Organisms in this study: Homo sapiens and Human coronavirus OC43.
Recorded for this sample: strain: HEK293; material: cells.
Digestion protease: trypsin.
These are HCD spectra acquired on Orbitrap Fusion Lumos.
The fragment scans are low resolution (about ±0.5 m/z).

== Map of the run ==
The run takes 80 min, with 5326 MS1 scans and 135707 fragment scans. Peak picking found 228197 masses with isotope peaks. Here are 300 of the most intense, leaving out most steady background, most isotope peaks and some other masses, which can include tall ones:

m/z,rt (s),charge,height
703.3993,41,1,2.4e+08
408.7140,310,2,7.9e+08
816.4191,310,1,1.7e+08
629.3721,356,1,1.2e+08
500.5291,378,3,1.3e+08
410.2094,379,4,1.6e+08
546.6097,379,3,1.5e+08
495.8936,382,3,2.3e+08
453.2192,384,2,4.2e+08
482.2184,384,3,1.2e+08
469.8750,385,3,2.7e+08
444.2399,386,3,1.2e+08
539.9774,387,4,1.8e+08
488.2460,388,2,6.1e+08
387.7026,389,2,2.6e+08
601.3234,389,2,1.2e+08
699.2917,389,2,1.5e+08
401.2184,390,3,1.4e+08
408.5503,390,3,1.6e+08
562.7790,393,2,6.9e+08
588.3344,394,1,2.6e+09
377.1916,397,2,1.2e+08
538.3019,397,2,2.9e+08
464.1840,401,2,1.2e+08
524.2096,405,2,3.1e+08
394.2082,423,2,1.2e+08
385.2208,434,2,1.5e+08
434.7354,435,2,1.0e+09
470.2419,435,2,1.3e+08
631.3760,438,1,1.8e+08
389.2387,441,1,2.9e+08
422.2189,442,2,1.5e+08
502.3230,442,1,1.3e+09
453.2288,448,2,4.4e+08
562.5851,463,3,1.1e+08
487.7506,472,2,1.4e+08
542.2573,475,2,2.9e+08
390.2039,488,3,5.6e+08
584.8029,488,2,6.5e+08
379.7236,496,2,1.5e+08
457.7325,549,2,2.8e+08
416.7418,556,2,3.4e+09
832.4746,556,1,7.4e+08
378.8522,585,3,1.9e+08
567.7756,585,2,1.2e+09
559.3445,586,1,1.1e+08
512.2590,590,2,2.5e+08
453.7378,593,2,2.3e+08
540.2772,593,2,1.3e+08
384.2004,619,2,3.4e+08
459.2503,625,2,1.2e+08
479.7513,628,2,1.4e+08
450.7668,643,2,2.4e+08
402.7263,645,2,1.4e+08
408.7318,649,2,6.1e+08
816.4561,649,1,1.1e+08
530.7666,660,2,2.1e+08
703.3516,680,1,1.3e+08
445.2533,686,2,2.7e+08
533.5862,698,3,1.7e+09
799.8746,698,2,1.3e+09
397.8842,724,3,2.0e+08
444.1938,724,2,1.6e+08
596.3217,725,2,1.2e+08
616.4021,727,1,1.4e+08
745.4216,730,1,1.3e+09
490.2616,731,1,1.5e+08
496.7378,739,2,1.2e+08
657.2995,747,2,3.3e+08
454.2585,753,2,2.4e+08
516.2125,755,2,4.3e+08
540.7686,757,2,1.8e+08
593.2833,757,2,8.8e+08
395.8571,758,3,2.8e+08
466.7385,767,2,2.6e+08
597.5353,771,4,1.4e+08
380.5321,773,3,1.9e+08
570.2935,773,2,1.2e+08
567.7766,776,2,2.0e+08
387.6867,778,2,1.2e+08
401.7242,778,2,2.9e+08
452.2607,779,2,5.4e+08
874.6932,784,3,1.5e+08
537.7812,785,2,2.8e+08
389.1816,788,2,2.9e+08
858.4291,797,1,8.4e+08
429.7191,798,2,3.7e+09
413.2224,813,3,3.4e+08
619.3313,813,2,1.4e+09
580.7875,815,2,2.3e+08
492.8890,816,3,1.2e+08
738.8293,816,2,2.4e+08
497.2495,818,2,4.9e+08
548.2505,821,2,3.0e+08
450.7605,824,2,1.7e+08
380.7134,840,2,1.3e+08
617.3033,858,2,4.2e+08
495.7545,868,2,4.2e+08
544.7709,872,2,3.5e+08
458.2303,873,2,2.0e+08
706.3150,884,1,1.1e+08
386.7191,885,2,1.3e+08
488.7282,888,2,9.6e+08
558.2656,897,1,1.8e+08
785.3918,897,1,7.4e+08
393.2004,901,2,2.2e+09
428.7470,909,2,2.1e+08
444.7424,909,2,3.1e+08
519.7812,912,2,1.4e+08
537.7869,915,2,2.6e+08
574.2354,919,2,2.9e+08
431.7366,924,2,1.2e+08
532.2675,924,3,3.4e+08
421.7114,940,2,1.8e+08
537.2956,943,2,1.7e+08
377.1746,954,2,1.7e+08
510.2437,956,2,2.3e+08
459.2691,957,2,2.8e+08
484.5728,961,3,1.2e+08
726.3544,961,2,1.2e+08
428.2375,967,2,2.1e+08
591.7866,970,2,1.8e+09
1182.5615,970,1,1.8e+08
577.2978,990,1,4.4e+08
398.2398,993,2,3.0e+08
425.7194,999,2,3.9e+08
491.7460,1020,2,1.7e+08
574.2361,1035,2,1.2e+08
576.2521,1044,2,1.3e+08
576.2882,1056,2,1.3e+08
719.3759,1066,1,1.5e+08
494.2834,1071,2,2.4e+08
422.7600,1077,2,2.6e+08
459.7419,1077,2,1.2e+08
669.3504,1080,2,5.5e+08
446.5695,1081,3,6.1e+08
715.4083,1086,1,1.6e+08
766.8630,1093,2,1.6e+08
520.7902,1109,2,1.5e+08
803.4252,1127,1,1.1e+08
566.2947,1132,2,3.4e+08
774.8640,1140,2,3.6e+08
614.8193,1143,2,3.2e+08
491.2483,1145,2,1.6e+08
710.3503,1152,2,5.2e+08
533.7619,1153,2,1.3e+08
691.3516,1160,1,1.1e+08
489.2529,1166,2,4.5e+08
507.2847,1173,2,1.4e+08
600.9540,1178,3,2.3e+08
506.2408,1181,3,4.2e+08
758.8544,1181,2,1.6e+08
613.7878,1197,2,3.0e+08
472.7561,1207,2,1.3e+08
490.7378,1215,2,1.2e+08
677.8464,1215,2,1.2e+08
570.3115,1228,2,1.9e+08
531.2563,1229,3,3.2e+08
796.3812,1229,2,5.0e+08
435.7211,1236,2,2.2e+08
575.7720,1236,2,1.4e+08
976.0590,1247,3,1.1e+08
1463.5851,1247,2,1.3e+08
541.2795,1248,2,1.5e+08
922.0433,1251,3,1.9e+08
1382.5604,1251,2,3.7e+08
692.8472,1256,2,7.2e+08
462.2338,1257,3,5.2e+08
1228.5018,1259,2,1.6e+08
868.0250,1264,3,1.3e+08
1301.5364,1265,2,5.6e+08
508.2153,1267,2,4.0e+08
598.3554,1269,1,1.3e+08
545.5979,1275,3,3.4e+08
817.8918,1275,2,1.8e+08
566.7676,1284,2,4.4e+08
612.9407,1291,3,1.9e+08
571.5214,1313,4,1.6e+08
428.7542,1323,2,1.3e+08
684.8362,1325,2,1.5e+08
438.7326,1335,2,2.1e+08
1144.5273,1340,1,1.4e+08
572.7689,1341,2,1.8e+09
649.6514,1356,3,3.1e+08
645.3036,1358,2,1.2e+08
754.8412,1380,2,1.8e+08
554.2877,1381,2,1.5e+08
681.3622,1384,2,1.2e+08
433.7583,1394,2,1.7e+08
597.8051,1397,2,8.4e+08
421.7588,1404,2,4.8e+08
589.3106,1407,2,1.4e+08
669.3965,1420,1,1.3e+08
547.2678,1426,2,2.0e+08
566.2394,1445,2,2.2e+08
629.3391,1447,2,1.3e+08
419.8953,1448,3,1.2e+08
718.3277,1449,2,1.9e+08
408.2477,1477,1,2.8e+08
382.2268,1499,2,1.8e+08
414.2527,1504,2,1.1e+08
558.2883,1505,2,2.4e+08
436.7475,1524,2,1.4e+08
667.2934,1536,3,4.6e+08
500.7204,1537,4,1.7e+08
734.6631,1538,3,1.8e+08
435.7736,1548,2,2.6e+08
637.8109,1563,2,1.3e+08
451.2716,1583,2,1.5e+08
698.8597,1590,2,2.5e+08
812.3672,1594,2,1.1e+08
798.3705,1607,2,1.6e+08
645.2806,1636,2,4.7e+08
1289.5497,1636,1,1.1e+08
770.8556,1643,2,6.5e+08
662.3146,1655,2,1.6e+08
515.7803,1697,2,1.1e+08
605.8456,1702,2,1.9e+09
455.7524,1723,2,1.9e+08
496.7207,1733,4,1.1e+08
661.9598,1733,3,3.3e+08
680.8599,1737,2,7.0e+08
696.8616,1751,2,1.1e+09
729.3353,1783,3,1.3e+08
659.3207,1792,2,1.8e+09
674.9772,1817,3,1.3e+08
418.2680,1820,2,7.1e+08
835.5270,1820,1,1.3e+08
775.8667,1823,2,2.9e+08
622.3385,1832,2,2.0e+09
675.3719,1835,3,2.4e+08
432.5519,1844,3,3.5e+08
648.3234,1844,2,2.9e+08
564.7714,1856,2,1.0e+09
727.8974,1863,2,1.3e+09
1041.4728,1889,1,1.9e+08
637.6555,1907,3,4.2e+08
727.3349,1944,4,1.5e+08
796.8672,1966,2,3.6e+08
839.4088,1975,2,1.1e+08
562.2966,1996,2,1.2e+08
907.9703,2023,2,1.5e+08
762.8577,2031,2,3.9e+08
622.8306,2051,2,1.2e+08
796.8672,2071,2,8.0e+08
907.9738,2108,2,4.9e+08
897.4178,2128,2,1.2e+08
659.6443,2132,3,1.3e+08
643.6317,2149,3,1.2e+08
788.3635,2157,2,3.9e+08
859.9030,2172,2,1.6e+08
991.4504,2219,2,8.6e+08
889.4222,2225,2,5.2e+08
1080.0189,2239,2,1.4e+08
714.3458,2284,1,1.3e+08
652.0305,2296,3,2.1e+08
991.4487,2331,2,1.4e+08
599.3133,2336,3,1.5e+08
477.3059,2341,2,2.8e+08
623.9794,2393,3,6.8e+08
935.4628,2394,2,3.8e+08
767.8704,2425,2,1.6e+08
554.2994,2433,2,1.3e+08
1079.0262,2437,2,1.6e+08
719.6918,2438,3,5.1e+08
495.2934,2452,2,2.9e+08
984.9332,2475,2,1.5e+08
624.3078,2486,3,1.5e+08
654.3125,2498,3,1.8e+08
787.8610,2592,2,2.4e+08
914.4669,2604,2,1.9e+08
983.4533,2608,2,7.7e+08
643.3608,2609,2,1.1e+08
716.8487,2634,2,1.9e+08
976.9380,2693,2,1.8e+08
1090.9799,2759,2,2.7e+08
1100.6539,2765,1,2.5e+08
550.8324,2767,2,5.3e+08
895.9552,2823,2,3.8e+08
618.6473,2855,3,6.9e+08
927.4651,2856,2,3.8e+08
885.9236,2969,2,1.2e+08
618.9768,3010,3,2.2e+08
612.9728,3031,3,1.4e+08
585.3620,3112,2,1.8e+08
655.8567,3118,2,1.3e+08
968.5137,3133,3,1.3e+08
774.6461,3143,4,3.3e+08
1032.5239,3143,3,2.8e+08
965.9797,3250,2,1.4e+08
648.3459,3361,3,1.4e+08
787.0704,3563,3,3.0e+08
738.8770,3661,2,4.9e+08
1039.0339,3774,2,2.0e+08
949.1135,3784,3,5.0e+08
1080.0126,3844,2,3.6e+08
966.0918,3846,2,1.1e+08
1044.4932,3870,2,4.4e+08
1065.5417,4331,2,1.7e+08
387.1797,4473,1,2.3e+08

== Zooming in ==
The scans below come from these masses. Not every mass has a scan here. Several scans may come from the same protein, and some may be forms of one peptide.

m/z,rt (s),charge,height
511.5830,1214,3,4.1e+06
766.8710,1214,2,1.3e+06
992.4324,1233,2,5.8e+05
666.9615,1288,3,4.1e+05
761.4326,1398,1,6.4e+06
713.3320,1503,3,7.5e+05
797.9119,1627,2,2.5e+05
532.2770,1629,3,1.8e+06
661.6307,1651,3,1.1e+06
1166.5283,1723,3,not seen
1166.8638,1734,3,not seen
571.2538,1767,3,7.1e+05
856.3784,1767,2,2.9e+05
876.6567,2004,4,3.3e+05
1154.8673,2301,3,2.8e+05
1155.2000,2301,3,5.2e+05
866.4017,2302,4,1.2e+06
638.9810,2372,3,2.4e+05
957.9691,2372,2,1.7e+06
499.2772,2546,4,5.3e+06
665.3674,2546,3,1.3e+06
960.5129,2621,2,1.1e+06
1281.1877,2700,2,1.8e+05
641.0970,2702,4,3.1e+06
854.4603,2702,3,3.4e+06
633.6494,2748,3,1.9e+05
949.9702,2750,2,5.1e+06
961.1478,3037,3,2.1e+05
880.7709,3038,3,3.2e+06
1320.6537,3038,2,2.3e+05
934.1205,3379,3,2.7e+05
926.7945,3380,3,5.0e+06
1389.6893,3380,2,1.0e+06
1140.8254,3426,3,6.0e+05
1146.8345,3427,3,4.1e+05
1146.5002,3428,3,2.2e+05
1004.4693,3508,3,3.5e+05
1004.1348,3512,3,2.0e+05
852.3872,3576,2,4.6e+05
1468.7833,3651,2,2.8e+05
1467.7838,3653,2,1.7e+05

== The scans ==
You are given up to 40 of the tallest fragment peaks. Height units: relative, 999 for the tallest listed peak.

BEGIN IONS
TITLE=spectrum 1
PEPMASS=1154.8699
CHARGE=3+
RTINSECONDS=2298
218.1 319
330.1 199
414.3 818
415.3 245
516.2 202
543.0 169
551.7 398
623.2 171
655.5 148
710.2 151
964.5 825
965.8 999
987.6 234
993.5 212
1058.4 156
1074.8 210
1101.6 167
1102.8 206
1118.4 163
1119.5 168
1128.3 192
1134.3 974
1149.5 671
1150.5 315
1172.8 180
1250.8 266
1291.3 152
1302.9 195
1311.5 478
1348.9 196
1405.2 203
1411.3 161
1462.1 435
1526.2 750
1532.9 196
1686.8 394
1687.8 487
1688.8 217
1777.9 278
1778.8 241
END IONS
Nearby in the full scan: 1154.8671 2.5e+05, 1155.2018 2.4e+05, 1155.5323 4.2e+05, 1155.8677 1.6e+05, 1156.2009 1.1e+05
Rank 1: LEGADHSC(cam)TM(ox)GDAEEAQIDDEAHPVLLQPVAK - probable
Marked peaks: 218.1 y(2) | 414.3 y(4) | 415.3 y(4) 13C | 551.7 y(10)^2 | 623.2 b(6) | 655.5 y(6) | 710.2 b(7) | 964.5 y(9) | 993.5 y(27)^3 | 1101.6 y(10) | 1118.4 b(10) | 1172.8 y(11)

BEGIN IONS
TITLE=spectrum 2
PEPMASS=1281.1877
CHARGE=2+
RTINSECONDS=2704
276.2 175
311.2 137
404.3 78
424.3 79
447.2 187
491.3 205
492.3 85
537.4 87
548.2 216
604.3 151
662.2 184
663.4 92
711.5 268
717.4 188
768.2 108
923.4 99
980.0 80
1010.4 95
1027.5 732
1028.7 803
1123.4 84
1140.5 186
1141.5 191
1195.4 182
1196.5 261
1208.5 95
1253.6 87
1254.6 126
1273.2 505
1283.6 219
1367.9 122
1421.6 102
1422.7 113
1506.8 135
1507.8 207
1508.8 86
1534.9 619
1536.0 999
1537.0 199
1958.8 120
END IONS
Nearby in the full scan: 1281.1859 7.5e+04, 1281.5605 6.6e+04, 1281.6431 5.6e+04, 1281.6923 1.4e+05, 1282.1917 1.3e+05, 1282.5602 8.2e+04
Rank 1: RENISHNTQDILIPNVLLSQEK - probable
Marked peaks: 276.2 y(2) | 404.3 y(3) | 491.3 y(4) | 492.3 y(4) 13C | 604.3 y(5) | 711.5 b(12)^2 | 717.4 y(6) | 768.2 b(13)^2 | 1027.5 y(9) | 1140.5 y(10) | 1195.4 b(10) | 1253.6 y(11) | 1421.6 b(12) | 1422.7 b(12) 13C | 1506.8 a(13) | 1534.9 b(13)

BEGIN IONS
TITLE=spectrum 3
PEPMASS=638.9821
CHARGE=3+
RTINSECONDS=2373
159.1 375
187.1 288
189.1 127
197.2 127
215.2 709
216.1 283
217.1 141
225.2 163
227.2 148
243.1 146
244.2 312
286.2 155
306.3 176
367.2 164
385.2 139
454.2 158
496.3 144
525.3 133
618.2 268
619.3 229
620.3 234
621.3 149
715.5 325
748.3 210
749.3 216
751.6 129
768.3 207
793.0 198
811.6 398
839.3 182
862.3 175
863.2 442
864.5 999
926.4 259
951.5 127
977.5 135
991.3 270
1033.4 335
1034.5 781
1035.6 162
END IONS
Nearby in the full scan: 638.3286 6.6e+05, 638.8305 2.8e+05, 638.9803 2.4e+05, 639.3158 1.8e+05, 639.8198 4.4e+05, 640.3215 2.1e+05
Rank 1: STPSLPC(cam)M(ox)VSAQDAPLPK - confident
Marked peaks: 187.1 b(4)^2 | 189.1 b(2) | 244.2 y(2) | 286.2 b(3) | 454.2 y(4) | 525.3 y(5) | 715.5 y(13)^2 | 768.3 y(7) | 839.3 y(8) | 862.3 a(8) | 926.4 y(9)

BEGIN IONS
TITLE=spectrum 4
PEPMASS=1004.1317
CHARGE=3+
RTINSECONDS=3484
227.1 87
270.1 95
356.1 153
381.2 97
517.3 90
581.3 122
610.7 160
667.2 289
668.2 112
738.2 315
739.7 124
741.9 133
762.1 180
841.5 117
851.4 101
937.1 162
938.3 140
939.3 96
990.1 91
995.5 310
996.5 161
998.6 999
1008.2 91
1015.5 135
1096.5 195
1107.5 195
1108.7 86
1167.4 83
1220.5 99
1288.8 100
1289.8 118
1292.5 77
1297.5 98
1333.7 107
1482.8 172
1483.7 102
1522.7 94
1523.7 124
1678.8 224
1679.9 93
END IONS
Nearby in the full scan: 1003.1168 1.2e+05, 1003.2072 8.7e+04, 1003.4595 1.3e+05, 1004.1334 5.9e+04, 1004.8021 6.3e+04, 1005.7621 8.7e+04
Rank 1: VSTFPPGESLPMGSTPEEATGSLAGC(cam)FAGR - probable
Marked peaks: 270.1 b(3)-H2O | 667.2 y(6) | 668.2 y(6) 13C | 738.2 y(7) | 762.1 y(15)^2 | 851.4 y(8) | 995.5 y(10) | 996.5 y(10) 13C | 998.6 y(20)^2 | 1015.5 b(10) | 1096.5 y(11) | 1288.8 y(26)^2 | 1522.7 y(15)

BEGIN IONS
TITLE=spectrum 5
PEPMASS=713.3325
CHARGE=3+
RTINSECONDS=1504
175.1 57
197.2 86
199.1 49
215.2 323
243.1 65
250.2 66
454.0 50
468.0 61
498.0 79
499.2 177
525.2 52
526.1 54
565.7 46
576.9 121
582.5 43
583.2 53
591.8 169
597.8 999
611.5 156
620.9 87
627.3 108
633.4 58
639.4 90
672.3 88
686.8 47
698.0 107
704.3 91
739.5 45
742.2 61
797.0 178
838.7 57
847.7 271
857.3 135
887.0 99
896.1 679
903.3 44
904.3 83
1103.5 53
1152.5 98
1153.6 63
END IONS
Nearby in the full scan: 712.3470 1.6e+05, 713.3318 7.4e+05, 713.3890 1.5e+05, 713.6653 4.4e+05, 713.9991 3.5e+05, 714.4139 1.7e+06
Rank 1: (cam)-ELPTDMELSAHDDGAPAGVR - unlikely; or ELPTDM(cam)ELSAHDDGAPAGVR - unlikely; or ELPTD(cam)MELSAHDDGAPAGVR - unlikely
Marked peaks, assuming the first: 175.1 y(1) | 250.2 y(5)^2 | 499.2 y(5) | 576.9 y(12)^2 | 627.3 y(7) | 633.4 y(13)^2 | 698.0 y(14)^2 | 742.2 y(8) | 857.3 y(9) | 904.3 b(17)^2 | 1152.5 y(12) | 1153.6 y(12) 13C

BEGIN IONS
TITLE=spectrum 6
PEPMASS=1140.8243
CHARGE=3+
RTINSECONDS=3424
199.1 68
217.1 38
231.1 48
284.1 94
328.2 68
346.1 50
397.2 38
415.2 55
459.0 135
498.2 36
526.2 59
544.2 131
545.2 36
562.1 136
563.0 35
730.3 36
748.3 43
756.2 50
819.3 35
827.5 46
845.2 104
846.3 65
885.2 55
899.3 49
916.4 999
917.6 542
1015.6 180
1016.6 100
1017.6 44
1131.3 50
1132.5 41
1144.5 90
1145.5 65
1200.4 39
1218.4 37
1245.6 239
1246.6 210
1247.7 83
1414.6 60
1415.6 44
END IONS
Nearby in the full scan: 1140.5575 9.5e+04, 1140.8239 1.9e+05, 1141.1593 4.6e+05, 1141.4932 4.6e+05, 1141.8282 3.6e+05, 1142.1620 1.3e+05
Rank 1: ESESEPADPGDVEEEEMDSITEVPANC(cam)SVLR - probable
Marked peaks: 199.1 b(2)-H2O | 217.1 b(2) | 328.2 b(3)-H2O | 346.1 b(3) | 415.2 b(4)-H2O | 459.0 y(8)^2 | 544.2 b(5)-H2O | 545.2 b(5)-H2O 13C | 562.1 b(5) | 563.0 b(5) 13C | 748.3 y(6) | 819.3 y(7) | 845.2 b(8) | 916.4 y(8) | 1015.6 y(9) | 1016.6 y(9) 13C | 1144.5 y(10) | 1145.5 y(10) 13C | 1245.6 y(11) | 1246.6 y(11) 13C

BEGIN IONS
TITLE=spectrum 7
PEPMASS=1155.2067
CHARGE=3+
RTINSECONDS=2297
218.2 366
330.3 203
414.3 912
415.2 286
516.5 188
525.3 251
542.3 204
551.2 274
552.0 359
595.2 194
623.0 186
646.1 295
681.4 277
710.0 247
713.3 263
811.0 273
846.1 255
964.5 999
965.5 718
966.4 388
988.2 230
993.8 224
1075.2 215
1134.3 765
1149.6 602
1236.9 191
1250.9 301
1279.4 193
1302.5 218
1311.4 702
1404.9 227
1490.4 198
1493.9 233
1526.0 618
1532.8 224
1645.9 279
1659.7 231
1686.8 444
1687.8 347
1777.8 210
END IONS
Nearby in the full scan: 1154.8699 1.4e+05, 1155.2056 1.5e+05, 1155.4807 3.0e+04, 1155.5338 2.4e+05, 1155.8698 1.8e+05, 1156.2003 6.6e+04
Rank 1: LEGADHSC(cam)TM(ox)GDAEEAQIDDEAHPVLLQPVAK with an M+1 precursor - probable
Marked peaks: 218.2 y(2) | 414.3 y(4) | 415.2 y(4) 13C | 525.3 y(5)-NH3 | 542.3 y(5) | 551.2 y(10)^2 or b(10)-H2O^2 | 595.2 a(6) | 623.0 b(6) | 646.1 b(12)^2 | 681.4 b(13)^2 | 710.0 b(7) | 846.1 b(16)^2 | 964.5 y(9) | 965.5 y(9) 13C | 1404.9 b(26)^2 | 1490.4 b(14)

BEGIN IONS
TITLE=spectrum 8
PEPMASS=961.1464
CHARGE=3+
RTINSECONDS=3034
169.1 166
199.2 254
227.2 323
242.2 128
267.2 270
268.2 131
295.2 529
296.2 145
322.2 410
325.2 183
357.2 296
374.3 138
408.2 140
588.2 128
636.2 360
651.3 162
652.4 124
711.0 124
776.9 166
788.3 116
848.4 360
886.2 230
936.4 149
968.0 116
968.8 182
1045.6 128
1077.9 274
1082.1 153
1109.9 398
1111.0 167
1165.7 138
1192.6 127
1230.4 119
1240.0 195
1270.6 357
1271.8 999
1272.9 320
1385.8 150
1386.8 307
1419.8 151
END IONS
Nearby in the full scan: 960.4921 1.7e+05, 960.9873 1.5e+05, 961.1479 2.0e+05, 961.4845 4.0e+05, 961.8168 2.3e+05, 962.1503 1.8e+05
Rank 1: IILPVQGPEPAAEM(ox)PDVKAEDEVDFR - probable
Marked peaks: 199.2 a(2) | 227.2 b(2) | 322.2 y(2) | 848.4 y(14)^2 or y(23)^3 | 886.2 y(24)^3 | 968.0 y(17)^2 | 1109.9 y(20)^2 | 1271.8 y(23)^2 | 1419.8 y(12)

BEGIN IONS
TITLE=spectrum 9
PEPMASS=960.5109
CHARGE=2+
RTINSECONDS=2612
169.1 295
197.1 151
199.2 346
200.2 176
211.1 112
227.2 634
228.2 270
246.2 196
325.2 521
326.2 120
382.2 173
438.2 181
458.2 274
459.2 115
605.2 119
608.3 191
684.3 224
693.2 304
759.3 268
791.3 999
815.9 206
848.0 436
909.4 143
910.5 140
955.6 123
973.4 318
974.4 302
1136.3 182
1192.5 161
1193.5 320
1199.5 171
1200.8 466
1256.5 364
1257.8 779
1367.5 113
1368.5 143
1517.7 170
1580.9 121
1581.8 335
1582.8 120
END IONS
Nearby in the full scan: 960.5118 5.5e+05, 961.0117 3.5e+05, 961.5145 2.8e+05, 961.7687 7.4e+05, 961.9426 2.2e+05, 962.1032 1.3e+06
Compared with scan 8, this peptide measures about 961.41 Da lighter. Shared peaks include scan 8's b(2). Moved by the same mass, divided by the ion's charge: that scan's y(12) to 458.2 (y(4) here), y(23)^2 to 791.3 (y(15)^2 here).
Rank 1: IILPVQGPEPAAEM(ox)PDVK - confident
Marked peaks: 199.2 a(2) | 227.2 b(2) | 246.2 y(2) | 458.2 y(4) | 459.2 y(4) 13C | 605.2 y(5) | 693.2 y(13)^2 | 791.3 y(15)^2 | 973.4 y(9) | 1199.5 y(11) | 1256.5 y(12) | 1367.5 y(13)-NH3 | 1580.9 y(15)

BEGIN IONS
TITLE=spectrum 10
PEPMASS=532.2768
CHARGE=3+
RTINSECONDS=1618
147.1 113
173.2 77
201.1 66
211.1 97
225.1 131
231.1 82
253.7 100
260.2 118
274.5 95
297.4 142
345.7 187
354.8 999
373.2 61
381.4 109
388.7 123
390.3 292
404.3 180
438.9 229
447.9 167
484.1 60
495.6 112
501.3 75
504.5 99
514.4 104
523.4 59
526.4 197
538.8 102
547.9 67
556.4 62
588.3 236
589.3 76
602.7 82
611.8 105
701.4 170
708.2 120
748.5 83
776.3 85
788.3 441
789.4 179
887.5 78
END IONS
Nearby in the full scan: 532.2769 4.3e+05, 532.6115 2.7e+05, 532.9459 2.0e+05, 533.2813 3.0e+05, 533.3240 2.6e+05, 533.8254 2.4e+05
Rank 1: HSSHGSDVSLSQILK - confident
Marked peaks: 147.1 y(1) | 225.1 b(2) or b(4)^2 | 253.7 b(5)^2 | 260.2 y(2) | 297.4 b(6)^2 | 345.7 b(7)-H2O^2 | 354.8 b(7)^2 | 373.2 y(3) | 404.3 b(8)^2 | 447.9 b(9)^2 | 501.3 y(4) | 504.5 b(10)^2 | 526.4 precursor-H2O^3 | 538.8 b(11)-H2O^2 | 547.9 b(11)^2 | 588.3 y(5) | 589.3 y(5) 13C | 602.7 b(12)-H2O^2 | 611.8 b(12)^2 | 701.4 y(6) | 708.2 b(7) | 788.3 y(7) | 789.4 y(7) 13C | 887.5 y(8)

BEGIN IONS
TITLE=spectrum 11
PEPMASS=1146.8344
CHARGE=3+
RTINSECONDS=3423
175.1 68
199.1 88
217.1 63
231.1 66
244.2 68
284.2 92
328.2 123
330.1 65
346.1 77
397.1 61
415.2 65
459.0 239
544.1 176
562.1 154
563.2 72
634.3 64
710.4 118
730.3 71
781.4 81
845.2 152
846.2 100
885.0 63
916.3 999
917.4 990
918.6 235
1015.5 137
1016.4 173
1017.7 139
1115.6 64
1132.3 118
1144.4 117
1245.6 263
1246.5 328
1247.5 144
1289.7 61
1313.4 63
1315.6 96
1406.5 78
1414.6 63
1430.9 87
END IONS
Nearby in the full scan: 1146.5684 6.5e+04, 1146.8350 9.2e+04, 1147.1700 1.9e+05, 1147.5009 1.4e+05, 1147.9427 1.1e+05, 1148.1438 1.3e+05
Rank 1: ESESEPADPGDVEEEEM(ox)DSITEVPANC(cam)SVLR with an M+2 precursor - probable
Marked peaks: 175.1 y(1) | 330.1 b(6)^2 | 346.1 b(3) | 459.0 y(8)^2 | 544.1 b(5)-H2O | 562.1 b(5) | 563.2 b(5) 13C | 634.3 y(5) | 781.4 y(14)^2 | 845.2 b(8) | 846.2 b(8) 13C | 916.3 y(8) | 1015.5 y(9) | 1144.4 y(10) | 1245.6 y(11)

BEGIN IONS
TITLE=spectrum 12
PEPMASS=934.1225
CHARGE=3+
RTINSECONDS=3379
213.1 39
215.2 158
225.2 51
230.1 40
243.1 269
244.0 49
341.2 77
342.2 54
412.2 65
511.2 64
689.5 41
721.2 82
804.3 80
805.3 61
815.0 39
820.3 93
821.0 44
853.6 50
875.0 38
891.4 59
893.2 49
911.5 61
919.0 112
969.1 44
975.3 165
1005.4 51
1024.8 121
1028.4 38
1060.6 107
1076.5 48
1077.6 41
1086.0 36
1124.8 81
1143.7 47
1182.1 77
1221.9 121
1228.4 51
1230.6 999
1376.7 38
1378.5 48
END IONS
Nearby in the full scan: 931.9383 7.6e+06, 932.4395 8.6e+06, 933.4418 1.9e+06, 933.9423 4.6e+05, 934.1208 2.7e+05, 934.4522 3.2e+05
Rank 1: ELVPDQAVISDSTFSLANSPGSESVTK, carrying a sodium ion in place of a proton (+21.982 Da) at an undetermined site - possible
Marked peaks: 215.2 a(2) | 230.1 y(2)-H2O | 243.1 b(2) | 804.3 y(8) | 875.0 y(17)^2 | 891.4 y(9) | 975.3 y(19)^2 | 1005.4 y(10) | 1024.8 y(20)^2 | 1076.5 y(11) | 1077.6 y(11) 13C

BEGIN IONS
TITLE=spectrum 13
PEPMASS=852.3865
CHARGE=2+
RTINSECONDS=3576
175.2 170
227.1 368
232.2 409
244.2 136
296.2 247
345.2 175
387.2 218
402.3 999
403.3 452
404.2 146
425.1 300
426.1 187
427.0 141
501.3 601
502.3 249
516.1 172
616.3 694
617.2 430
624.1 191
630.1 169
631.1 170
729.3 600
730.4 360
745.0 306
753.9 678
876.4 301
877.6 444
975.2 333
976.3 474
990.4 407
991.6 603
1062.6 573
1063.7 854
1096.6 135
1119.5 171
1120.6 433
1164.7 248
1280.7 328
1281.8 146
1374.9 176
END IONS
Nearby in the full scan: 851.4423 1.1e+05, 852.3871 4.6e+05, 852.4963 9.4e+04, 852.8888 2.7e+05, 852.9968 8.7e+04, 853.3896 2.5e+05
Rank 1: (pyro)-QSPEC(cam)ENFLDVGLGR - confident
Marked peaks: 175.2 y(1) | 232.2 y(2) | 296.2 b(3) | 345.2 y(3) | 402.3 y(4) | 425.1 b(4) | 501.3 y(5) | 502.3 y(5) 13C | 616.3 y(6) | 729.3 y(7) | 730.4 y(7) 13C | 876.4 y(8) | 975.2 b(8) | 990.4 y(9) | 1119.5 y(10)

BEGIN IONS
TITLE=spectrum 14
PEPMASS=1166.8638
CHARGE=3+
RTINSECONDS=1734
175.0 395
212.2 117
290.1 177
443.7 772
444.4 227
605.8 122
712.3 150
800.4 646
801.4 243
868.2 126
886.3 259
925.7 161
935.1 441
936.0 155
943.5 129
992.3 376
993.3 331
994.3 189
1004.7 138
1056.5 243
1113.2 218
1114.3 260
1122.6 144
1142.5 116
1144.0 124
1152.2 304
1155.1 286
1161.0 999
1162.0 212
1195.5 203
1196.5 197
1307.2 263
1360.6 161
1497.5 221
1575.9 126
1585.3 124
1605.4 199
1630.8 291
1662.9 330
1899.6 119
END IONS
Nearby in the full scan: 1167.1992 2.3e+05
Rank 1: GTATPELHTATDYRDGPDGNSNEPDTRPLEDR with an M+1 precursor - possible
Marked peaks: 175.0 y(1) | 212.2 b(3)-H2O | 290.1 y(2) | 443.7 y(7)^2 | 800.4 y(14)^2 | 886.3 y(7) | 935.1 y(17)^2 | 943.5 y(25)^3 | 992.3 y(18)^2 | 1056.5 y(28)^3 | 1152.2 y(20)^2 | 1195.5 b(12)

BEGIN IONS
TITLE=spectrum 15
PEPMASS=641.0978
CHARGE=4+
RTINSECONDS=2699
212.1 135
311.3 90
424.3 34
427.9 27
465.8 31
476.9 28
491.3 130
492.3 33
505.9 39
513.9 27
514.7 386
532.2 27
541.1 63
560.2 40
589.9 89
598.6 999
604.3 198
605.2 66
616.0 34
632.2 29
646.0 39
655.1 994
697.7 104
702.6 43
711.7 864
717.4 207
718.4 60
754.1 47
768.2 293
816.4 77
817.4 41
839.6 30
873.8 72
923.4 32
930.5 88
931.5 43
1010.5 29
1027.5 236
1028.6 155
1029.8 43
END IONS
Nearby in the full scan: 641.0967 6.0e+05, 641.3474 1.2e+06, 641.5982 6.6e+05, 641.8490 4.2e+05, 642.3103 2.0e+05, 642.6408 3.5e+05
The same neutral mass as scan 2, at another charge and at about the same time. Recurring here: that scan's b(12)^2, b(13)^2, y(4), y(5), y(6) and y(9).
Rank 1: RENISHNTQDILIPNVLLSQEK - confident
Marked peaks: 465.8 y(8)^2 | 476.9 b(8)^2 | 491.3 y(4) | 492.3 y(4) 13C | 514.7 y(9)^2 | 598.6 b(10)^2 | 604.3 y(5) | 605.2 y(5) 13C | 646.0 b(11)-H2O^2 | 655.1 b(11)^2 | 711.7 b(12)^2 | 717.4 y(6) | 718.4 y(6) 13C | 768.2 b(13)^2 | 923.4 b(16)^2 | 930.5 y(8) | 931.5 y(8) 13C | 1010.5 y(9)-NH3 | 1027.5 y(9) | 1028.6 y(9) 13C

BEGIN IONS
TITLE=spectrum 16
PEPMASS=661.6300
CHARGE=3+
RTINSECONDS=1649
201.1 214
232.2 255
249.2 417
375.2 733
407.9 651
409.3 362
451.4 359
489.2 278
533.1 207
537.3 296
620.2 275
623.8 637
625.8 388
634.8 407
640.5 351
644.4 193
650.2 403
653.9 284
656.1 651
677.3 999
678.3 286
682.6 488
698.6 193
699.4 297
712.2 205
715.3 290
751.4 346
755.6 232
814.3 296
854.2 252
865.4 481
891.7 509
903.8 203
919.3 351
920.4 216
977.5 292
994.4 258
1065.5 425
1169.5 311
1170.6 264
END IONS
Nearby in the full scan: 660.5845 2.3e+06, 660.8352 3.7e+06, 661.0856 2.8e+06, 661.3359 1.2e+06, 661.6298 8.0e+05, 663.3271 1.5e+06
Rank 1: DRQSLDGFYSHGMGAEGR - confident
Marked peaks: 201.1 b(3)^2 | 232.2 y(2) | 407.9 y(8)^2 | 451.4 y(9)^2 | 489.2 y(5) | 620.2 y(6) | 634.8 y(12)^2 | 653.9 b(11)^2 | 677.3 y(7) | 678.3 y(7) 13C | 682.6 b(12)^2 | 715.3 b(6) | 814.3 y(8) | 919.3 b(8) | 920.4 b(8) 13C | 1169.5 b(10) | 1170.6 b(10) 13C

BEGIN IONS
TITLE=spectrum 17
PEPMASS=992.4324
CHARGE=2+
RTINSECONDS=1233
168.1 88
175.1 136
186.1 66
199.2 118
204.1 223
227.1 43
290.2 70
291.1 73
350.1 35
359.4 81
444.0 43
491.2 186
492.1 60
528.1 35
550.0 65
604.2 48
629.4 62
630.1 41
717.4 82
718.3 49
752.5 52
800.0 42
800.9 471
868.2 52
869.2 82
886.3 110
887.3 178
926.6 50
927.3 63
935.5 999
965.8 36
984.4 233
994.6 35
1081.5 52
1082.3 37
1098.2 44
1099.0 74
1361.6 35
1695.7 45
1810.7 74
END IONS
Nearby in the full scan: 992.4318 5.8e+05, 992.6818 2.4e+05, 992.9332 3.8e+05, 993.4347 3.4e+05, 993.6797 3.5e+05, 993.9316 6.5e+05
Rank 1: DGPDGNSNEPDTRPLEDR - probable
Marked peaks: 175.1 y(1) | 290.2 y(2) | 528.1 a(6) | 550.0 y(9)^2 | 629.4 y(5) | 868.2 b(9)-H2O | 869.2 b(9)-NH3 | 886.3 b(9)

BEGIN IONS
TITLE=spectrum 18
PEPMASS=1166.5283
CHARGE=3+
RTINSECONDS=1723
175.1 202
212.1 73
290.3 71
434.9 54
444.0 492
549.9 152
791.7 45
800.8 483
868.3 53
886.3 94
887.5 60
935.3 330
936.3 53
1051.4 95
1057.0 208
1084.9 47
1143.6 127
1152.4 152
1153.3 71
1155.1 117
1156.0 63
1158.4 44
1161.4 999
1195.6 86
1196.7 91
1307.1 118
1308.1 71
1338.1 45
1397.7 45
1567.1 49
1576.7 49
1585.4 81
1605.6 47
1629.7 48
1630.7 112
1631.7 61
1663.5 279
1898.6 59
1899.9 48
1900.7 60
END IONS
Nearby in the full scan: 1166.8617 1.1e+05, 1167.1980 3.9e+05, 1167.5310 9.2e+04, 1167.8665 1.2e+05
Relative to scan 17, this peptide measures about 1513.71 Da heavier. Shared peaks include scan 17's y(1), y(2) and y(9)^2.
Rank 1: GTATPELHTATDYRDGPDGNSNEPDTRPLEDR - possible
Marked peaks: 175.1 y(1) | 212.1 b(3)-H2O | 290.3 y(2) | 444.0 y(7)^2 | 549.9 y(9)^2 | 800.8 b(23)^3 or y(14)^2 | 886.3 y(7) | 935.3 y(17)^2 | 1057.0 y(28)^3 | 1152.4 y(20)^2 | 1195.6 b(12) | 1629.7 b(15) | 1898.6 b(18)

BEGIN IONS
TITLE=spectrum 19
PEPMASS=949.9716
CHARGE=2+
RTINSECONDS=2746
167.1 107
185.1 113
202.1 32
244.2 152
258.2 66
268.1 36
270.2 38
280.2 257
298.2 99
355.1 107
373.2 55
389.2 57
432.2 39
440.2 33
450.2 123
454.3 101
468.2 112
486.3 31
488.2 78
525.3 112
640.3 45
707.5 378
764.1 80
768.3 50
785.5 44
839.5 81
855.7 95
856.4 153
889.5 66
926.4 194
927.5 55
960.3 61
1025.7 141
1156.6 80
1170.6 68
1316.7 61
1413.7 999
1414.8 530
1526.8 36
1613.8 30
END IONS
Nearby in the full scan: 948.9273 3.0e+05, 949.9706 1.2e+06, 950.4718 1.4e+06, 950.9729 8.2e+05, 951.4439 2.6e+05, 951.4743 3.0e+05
Compared with scan 3, the neutral mass is about 16.00 Da lighter. Shared peaks include that scan's y(2), y(4), y(5), y(7), y(8) and y(9). Shifted by that mass, divided by the ion's charge: that scan's y(13)^2 to 707.5.
Rank 1: STPSLPC(cam)MVSAQDAPLPK - confident
Marked peaks: 244.2 y(2) | 258.2 a(3) | 268.1 b(3)-H2O | 355.1 b(4)-H2O | 373.2 b(4) | 454.3 y(4) | 468.2 b(5)-H2O | 486.3 b(5) | 525.3 y(5) | 640.3 y(6) | 707.5 y(13)^2 | 764.1 y(14)^2 | 768.3 y(7) | 839.5 y(8) | 856.4 b(8)-H2O | 926.4 y(9) | 927.5 y(9) 13C | 1025.7 y(10) | 1156.6 y(11) | 1316.7 y(12) | 1413.7 y(13) | 1414.8 y(13) 13C | 1526.8 y(14) | 1613.8 y(15)

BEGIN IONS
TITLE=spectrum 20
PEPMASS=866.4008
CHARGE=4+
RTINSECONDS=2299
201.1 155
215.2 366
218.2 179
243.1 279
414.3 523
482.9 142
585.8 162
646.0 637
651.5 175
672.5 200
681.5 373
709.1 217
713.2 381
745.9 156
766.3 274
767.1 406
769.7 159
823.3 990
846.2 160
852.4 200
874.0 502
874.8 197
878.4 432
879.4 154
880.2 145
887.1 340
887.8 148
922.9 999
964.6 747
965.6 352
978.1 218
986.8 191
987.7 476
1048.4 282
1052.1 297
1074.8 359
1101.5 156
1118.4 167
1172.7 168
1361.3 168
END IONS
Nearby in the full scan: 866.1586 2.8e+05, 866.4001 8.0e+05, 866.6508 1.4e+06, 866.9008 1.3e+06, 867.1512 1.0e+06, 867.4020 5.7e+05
Same neutral mass as scan 1, at another charge and at about the same time. Shared peaks include scan 1's b(10), y(2), y(4), y(9), y(10) and y(11).
Rank 1: LEGADHSC(cam)TM(ox)GDAEEAQIDDEAHPVLLQPVAK - confident
Marked peaks: 201.1 y(2)-NH3 | 215.2 a(2) | 218.2 y(2) | 243.1 b(2) | 414.3 y(4) | 482.9 y(9)^2 | 646.0 b(12)^2 | 651.5 y(12)^2 | 681.5 b(13)^2 | 709.1 y(13)^2 | 745.9 b(14)^2 | 766.3 y(14)^2 | 823.3 y(15)^2 | 846.2 b(16)^2 | 852.4 b(8)-H2O | 887.1 y(16)^2 | 922.9 y(17)^2 | 964.6 y(9) | 965.6 y(9) 13C | 978.1 y(18)-H2O^2 | 986.8 y(18)^2 | 1101.5 y(10) | 1118.4 b(10) | 1172.7 y(11) | 1361.3 b(13)

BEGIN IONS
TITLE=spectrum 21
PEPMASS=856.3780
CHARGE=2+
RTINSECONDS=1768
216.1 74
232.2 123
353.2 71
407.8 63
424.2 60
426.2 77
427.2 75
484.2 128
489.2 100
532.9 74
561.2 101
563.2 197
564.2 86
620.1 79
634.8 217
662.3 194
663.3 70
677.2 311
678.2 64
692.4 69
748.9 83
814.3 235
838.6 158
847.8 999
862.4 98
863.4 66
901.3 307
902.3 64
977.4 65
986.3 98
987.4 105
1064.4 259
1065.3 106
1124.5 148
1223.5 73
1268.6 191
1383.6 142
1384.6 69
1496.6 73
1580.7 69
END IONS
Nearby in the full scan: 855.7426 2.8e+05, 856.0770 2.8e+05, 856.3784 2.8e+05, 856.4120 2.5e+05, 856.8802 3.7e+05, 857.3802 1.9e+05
Compared with scan 16, the neutral mass is about 271.13 Da lighter. The peaks in common include scan 16's y(2), y(5), y(7), y(8), y(8)^2 and y(12)^2.
Rank 1: QSLDGFYSHGMGAEGR - confident
Marked peaks: 216.1 b(2) | 232.2 y(2) | 407.8 y(8)^2 | 426.2 b(4)-H2O | 484.2 b(5)-NH3 | 489.2 y(5) | 532.9 y(10)^2 | 634.8 y(12)^2 | 677.2 y(7) | 678.2 y(7) 13C | 692.4 y(13)^2 | 748.9 y(14)^2 | 814.3 y(8) | 847.8 precursor-H2O^2 | 901.3 y(9) | 902.3 y(9) 13C | 1064.4 y(10) | 1065.3 y(10) 13C | 1223.5 b(11) | 1268.6 y(12) | 1383.6 y(13) | 1384.6 y(13) 13C | 1496.6 y(14)

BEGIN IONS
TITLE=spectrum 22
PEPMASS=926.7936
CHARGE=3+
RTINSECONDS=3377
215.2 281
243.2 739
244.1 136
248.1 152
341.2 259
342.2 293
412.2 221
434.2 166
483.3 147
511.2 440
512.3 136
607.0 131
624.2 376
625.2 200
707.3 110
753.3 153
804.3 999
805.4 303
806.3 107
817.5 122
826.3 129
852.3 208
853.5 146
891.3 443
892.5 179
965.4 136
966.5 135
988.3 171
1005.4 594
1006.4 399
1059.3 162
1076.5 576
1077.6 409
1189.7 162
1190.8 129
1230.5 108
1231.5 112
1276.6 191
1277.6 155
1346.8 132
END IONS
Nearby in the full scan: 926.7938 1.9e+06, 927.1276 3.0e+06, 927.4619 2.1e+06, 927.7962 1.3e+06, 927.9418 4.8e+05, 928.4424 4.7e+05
Rank 1: ELVPDQAVISDSTFSLANSPGSESVTK - confident
Marked peaks: 215.2 a(2) | 243.2 b(2) | 248.1 y(2) | 342.2 b(3) | 434.2 y(4) | 483.3 b(9)^2 | 707.3 y(7) | 753.3 b(7) | 804.3 y(8) | 805.4 y(8) 13C | 852.3 b(8) or b(16)^2 | 891.3 y(9) | 892.5 y(9) 13C | 965.4 b(9) | 988.3 b(19)^2 or y(10)-NH3 | 1005.4 y(10) | 1006.4 y(10) 13C | 1076.5 y(11) | 1077.6 y(11) 13C | 1189.7 y(12) | 1190.8 y(12) 13C | 1276.6 y(13) | 1277.6 y(13) 13C

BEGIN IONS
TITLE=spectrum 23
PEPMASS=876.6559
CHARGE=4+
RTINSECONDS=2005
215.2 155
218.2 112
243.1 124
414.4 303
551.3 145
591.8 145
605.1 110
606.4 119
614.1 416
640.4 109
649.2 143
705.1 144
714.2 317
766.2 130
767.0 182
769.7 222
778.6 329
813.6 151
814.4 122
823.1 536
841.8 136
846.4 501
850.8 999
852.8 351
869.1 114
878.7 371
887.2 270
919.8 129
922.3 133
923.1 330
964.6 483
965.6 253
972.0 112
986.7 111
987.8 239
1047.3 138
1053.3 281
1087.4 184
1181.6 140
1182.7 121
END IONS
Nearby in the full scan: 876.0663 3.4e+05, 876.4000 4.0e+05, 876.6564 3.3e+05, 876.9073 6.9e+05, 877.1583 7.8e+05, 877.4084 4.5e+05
Rank 1: no confident match

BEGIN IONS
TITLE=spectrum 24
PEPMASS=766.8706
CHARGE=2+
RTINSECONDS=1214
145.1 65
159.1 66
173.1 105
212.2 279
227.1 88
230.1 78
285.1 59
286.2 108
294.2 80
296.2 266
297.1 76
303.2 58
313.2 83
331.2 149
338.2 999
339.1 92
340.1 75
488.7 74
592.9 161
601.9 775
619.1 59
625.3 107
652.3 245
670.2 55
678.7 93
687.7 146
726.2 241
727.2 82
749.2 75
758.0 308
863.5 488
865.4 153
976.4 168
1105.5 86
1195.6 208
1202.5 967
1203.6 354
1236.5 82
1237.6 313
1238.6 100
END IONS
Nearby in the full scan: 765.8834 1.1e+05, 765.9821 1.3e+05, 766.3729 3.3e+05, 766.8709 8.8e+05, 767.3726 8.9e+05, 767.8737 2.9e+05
Rank 1: GTATPELHTATDYR - confident
Marked peaks: 159.1 b(2) | 212.2 b(3)-H2O | 230.1 b(3) | 303.2 a(4) | 313.2 b(4)-H2O | 331.2 b(4) | 338.2 y(2) | 488.7 y(8)^2 | 592.9 y(10)-H2O^2 | 601.9 y(10)^2 | 625.3 y(5) | 652.3 b(7)-H2O or y(11)^2 | 670.2 b(7) | 687.7 y(12)^2 | 726.2 y(6) | 727.2 y(6) 13C | 758.0 precursor-H2O^2 | 863.5 y(7) | 976.4 y(8) | 1105.5 y(9) | 1195.6 b(12) | 1202.5 y(10) | 1203.6 y(10) 13C

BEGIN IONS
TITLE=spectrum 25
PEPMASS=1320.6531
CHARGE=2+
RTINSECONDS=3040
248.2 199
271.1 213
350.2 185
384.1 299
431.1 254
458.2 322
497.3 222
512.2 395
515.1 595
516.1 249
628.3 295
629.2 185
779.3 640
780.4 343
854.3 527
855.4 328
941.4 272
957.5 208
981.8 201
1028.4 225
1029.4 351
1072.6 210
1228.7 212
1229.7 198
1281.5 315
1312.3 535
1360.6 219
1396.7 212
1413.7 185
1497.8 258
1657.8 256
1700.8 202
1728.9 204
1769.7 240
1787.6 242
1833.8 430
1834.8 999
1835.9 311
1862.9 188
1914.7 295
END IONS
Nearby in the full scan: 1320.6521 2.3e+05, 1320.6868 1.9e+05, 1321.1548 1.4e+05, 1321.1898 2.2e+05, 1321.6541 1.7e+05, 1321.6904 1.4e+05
Rank 1: AAGALLTEGEAC(cam)HMSLSSPELGPLTK - confident
Marked peaks: 248.2 y(2) | 271.1 b(4) | 384.1 b(5) | 458.2 y(4) | 497.3 b(6) | 515.1 y(5) | 516.1 y(5) 13C | 628.3 y(6) | 854.3 y(8) | 855.4 y(8) 13C | 941.4 y(9) | 957.5 y(18)^2 | 1028.4 y(10) | 1072.6 y(20)^2 | 1228.7 y(12) | 1229.7 y(12) 13C | 1281.5 b(13) | 1769.7 b(18)-NH3

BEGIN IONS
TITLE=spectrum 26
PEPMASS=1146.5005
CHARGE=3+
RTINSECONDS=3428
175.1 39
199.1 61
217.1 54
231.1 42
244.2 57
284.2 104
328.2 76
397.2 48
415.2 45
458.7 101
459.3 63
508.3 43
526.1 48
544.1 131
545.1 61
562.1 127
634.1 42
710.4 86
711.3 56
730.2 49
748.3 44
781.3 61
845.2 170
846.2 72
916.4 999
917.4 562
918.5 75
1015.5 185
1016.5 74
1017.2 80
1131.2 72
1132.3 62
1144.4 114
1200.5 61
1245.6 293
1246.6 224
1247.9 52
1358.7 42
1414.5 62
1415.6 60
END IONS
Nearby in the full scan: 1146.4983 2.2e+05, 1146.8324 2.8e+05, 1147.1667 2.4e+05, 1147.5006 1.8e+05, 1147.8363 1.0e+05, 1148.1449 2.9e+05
Rank 1: ESESEPADPGDVEEEEM(ox)DSITEVPANC(cam)SVLR with an M+1 precursor - probable
Marked peaks: 175.1 y(1) | 199.1 b(2)-H2O | 458.7 y(8)^2 | 508.3 y(9)^2 | 544.1 b(5)-H2O | 545.1 b(5)-H2O 13C | 562.1 b(5) | 730.2 b(7) | 748.3 y(6) | 845.2 b(8) | 846.2 b(8) 13C | 916.4 y(8) | 917.4 y(8) 13C | 1015.5 y(9) | 1016.5 y(9) 13C | 1144.4 y(10) | 1245.6 y(11) | 1246.6 y(11) 13C | 1358.7 y(12)

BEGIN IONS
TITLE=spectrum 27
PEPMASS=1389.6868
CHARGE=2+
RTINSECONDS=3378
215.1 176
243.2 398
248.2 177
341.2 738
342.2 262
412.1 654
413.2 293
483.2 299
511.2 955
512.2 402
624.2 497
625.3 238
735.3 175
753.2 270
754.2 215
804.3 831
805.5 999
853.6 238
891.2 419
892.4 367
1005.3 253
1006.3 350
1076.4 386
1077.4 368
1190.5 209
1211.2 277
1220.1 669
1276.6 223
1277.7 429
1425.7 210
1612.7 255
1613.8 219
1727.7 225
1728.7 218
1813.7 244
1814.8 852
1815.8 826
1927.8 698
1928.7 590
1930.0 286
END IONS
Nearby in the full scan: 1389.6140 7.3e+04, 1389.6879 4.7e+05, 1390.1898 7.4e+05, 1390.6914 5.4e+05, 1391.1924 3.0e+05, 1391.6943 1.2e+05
Same neutral mass as scan 22, at another charge and at about the same time. Shared peaks include scan 22's b(2), b(7), y(2), y(8), y(9), y(10), y(11) and y(13).
Rank 1: ELVPDQAVISDSTFSLANSPGSESVTK - probable
Marked peaks: 215.1 a(2) | 243.2 b(2) | 248.2 y(2) | 735.3 b(7)-H2O | 753.2 b(7) | 804.3 y(8) | 891.2 y(9) | 1005.3 y(10) | 1076.4 y(11) | 1276.6 y(13) | 1813.7 y(18)

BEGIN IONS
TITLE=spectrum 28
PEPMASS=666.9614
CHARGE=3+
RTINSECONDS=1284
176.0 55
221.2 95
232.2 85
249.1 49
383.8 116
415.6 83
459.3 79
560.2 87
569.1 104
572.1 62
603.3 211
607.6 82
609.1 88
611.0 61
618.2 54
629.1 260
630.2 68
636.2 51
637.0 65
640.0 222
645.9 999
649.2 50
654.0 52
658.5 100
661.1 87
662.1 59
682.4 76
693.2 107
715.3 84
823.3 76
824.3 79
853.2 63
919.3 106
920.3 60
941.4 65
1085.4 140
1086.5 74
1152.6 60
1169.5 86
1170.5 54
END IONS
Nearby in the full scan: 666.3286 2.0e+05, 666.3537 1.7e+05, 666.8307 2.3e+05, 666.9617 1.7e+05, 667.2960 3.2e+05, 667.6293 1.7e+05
Compared with scan 16, the neutral mass is about 15.99 Da heavier. Shared peaks include that scan's b(6), b(8), b(10), b(11)^2, b(12)^2 and y(2). Shifted by that mass, divided by the ion's charge: that scan's y(6) to 636.2, y(7) to 693.2, y(8)^2 to 415.6.
Rank 1: DRQSLDGFYSHGM(ox)GAEGR - probable
Marked peaks: 232.2 y(2) | 415.6 y(8)^2 | 609.1 b(17)^3 | 618.2 y(6)-H2O | 636.2 y(6) | 654.0 b(11)^2 | 661.1 precursor-H2O^3 | 682.4 b(12)^2 | 693.2 y(7) | 715.3 b(6) | 919.3 b(8) | 920.3 b(8) 13C | 1169.5 b(10) | 1170.5 b(10) 13C

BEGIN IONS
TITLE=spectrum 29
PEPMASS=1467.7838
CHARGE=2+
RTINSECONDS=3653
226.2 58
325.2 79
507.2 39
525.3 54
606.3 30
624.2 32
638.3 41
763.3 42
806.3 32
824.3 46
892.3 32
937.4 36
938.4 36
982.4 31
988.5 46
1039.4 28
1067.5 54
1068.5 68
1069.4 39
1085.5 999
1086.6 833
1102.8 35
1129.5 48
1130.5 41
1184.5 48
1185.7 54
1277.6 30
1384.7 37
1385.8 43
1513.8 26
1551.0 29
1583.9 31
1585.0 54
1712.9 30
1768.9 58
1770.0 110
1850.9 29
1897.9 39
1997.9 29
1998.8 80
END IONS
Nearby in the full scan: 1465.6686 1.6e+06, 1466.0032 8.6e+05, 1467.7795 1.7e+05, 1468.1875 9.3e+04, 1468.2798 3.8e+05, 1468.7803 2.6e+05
Rank 1: EVAPQVSLLTQGGAAQSLVPPGASLATESR - probable
Marked peaks: 507.2 b(5)-H2O | 525.3 b(5) | 606.3 b(6)-H2O | 624.2 b(6) | 763.3 y(7) | 806.3 b(8)-H2O | 824.3 b(8) | 937.4 b(9) | 988.5 y(10) | 1067.5 y(11)-H2O | 1068.5 y(11)-NH3 | 1069.4 y(11)-NH3 13C | 1085.5 y(11) | 1086.6 y(11) 13C | 1184.5 y(12) | 1384.7 y(14) | 1583.9 y(16) | 1768.9 y(19) | 1997.9 y(21)

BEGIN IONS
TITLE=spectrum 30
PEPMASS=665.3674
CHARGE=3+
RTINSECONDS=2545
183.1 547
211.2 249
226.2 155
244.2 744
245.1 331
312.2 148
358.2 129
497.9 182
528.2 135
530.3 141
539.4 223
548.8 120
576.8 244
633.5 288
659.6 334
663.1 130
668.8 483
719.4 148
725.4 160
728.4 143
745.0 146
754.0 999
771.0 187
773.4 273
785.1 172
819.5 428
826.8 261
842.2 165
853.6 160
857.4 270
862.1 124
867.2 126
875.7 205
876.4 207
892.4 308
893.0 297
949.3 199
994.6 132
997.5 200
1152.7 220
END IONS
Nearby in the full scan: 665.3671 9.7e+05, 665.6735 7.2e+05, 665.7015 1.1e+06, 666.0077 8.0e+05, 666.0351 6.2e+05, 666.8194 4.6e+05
Rank 1: PLTNMLEVVSHPHPVVPK - confident
Marked peaks: 183.1 a(2) | 211.2 b(2) | 226.2 y(2)-H2O | 244.2 y(2) | 312.2 b(3) | 539.4 y(5) | 548.8 y(10)^2 | 659.6 precursor-H2O^3 | 663.1 y(12)^2 | 719.4 y(13)^2 or b(13)-H2O^2 | 728.4 b(13)^2 | 773.4 y(7) | 785.1 y(14)^2 | 826.8 b(15)^2 | 842.2 y(15)^2 | 867.2 b(16)-H2O^2 | 876.4 b(16)^2 | 892.4 y(16)^2 | 949.3 y(17)^2 | 997.5 y(9) or b(9)

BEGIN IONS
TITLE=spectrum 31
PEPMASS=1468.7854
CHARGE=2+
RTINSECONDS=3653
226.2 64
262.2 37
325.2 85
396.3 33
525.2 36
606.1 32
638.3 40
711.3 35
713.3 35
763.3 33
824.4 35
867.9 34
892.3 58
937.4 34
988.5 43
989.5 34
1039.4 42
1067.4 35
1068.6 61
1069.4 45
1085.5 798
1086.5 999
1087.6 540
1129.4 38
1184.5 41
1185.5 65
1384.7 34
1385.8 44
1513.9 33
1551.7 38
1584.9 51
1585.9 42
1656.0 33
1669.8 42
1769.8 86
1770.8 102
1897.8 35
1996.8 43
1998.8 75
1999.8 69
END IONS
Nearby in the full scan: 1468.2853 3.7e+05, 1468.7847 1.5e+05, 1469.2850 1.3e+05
Rank 1: EVAPQVSLLTQGGAAQ(deam)SLVPPGASLATESR with an M+1 precursor - probable; or EVAPQVSLLTQGGAAQSLVPPGASLATESR with an M+2 precursor - unlikely
Marked peaks, assuming the first: 262.2 y(2) | 525.2 b(5) | 606.1 b(6)-H2O | 711.3 b(7) | 763.3 y(7) | 824.4 b(8) | 937.4 b(9) | 988.5 y(10) | 989.5 y(10) 13C | 1067.4 y(11)-H2O | 1068.6 y(11)-NH3 | 1069.4 y(11)-NH3 13C | 1085.5 y(11) | 1184.5 y(12) | 1384.7 y(14) | 1513.9 y(15) | 1551.7 b(16) | 1584.9 y(16) | 1585.9 y(16) 13C | 1656.0 y(17) | 1769.8 y(19) | 1770.8 y(19) 13C | 1897.8 y(20) | 1998.8 y(21) | 1999.8 y(21) 13C

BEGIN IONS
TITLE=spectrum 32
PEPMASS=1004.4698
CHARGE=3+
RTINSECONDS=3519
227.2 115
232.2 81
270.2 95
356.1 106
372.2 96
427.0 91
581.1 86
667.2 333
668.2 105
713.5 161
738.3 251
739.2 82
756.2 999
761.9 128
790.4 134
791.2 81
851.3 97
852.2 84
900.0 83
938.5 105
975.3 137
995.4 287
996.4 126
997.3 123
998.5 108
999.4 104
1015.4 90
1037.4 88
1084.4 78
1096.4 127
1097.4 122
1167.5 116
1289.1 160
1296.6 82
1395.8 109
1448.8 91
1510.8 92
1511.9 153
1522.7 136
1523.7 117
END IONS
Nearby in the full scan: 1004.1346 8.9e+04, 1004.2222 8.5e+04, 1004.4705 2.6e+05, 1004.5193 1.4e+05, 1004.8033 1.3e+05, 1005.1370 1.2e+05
Rank 1: VSTFPPGESLPMGSTPEEATGSLAGC(cam)FAGR with an M+1 precursor - probable
Marked peaks: 232.2 y(2) | 667.2 y(6) | 668.2 y(6) 13C | 713.5 y(14)^2 | 738.3 y(7) | 739.2 y(7) 13C | 761.9 y(15)^2 | 851.3 y(8) | 938.5 y(9) | 995.4 y(10) | 996.4 y(10) 13C | 1015.4 b(10) | 1037.4 b(21)^2 | 1084.4 a(11) | 1096.4 y(11) | 1167.5 y(12) | 1296.6 y(13) | 1522.7 y(15) | 1523.7 y(15) 13C

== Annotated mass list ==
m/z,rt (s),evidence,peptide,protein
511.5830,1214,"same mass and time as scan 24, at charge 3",GTATPELHTATDYR,AKAP13
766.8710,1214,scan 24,GTATPELHTATDYR,AKAP13
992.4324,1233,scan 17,DGPDGNSNEPDTRPLEDR,AKAP13
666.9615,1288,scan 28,DRQSLDGFYSHGM(ox)GAEGR,AKAP13
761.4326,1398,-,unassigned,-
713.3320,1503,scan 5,(cam)-ELPTDMELSAHDDGAPAGVR (only a guess),"AKAP13, if the peptide is right"
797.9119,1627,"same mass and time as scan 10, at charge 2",HSSHGSDVSLSQILK,AKAP13
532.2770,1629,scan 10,HSSHGSDVSLSQILK,AKAP13
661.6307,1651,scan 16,DRQSLDGFYSHGMGAEGR,AKAP13
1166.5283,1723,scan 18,GTATPELHTATDYRDGPDGNSNEPDTRPLEDR (uncertain),"AKAP13, if the peptide is right"
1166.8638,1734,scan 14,GTATPELHTATDYRDGPDGNSNEPDTRPLEDR with an M+1 precursor (uncertain),"AKAP13, if the peptide is right"
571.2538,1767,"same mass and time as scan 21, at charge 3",QSLDGFYSHGMGAEGR,AKAP13
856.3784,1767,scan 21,QSLDGFYSHGMGAEGR,AKAP13
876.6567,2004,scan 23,unassigned,-
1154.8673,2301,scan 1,LEGADHSC(cam)TM(ox)GDAEEAQIDDEAHPVLLQPVAK,AKAP13
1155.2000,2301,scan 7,LEGADHSC(cam)TM(ox)GDAEEAQIDDEAHPVLLQPVAK with an M+1 precursor,AKAP13
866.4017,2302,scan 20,LEGADHSC(cam)TM(ox)GDAEEAQIDDEAHPVLLQPVAK,AKAP13
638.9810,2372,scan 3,STPSLPC(cam)M(ox)VSAQDAPLPK,AKAP13
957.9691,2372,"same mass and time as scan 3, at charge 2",STPSLPC(cam)M(ox)VSAQDAPLPK,AKAP13
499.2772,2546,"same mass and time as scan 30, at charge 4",PLTNMLEVVSHPHPVVPK,AKAP13
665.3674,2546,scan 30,PLTNMLEVVSHPHPVVPK,AKAP13
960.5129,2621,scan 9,IILPVQGPEPAAEM(ox)PDVK,AKAP13
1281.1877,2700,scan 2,RENISHNTQDILIPNVLLSQEK,AKAP13
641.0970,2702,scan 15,RENISHNTQDILIPNVLLSQEK,AKAP13
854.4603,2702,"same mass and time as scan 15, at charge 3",RENISHNTQDILIPNVLLSQEK,AKAP13
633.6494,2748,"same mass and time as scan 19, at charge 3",STPSLPC(cam)MVSAQDAPLPK,AKAP13
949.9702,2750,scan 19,STPSLPC(cam)MVSAQDAPLPK,AKAP13
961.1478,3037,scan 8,IILPVQGPEPAAEM(ox)PDVKAEDEVDFR,AKAP13
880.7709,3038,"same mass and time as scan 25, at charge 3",AAGALLTEGEAC(cam)HMSLSSPELGPLTK,AKAP13
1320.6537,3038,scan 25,AAGALLTEGEAC(cam)HMSLSSPELGPLTK,AKAP13
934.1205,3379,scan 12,ELVPDQAVISDSTFSLANSPGSESVTK with a sodium ion in place of a proton (+21.982 Da) (unlocalised) (only a guess),"AKAP13, if the peptide is right"
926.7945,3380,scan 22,ELVPDQAVISDSTFSLANSPGSESVTK,AKAP13
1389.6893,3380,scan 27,ELVPDQAVISDSTFSLANSPGSESVTK,AKAP13
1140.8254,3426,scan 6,ESESEPADPGDVEEEEMDSITEVPANC(cam)SVLR,AKAP13
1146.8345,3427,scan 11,ESESEPADPGDVEEEEM(ox)DSITEVPANC(cam)SVLR with an M+2 precursor,AKAP13
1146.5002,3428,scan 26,ESESEPADPGDVEEEEM(ox)DSITEVPANC(cam)SVLR with an M+1 precursor,AKAP13
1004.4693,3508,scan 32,VSTFPPGESLPMGSTPEEATGSLAGC(cam)FAGR with an M+1 precursor,AKAP13
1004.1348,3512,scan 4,VSTFPPGESLPMGSTPEEATGSLAGC(cam)FAGR,AKAP13
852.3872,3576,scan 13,(pyro)-QSPEC(cam)ENFLDVGLGR,AKAP13
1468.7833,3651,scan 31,EVAPQVSLLTQGGAAQ(deam)SLVPPGASLATESR with an M+1 precursor,AKAP13
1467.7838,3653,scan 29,EVAPQVSLLTQGGAAQSLVPPGASLATESR,AKAP13

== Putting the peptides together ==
- Scans 1, 2, 3, 4, 6, 7, 8, 9, 10, 11, 13, 15, 16, 17, 19, 20, 21, 22, 24, 25, 26, 27, 28, 29, 30, 31 and 32: 17 peptides of A-kinase anchor protein 13 (AKAP13, Q12802). These scans cover residues 751-768, 772-798, 812-843, 1000-1029, 1105-1126, 1162-1193, 1226-1243, 1265-1290, 1300-1329, 1335-1360, 1410-1424, 1484-1498 and 1504-1552 of its 2813 residues. Scans 5, 12, 14 and 18 may belong here too.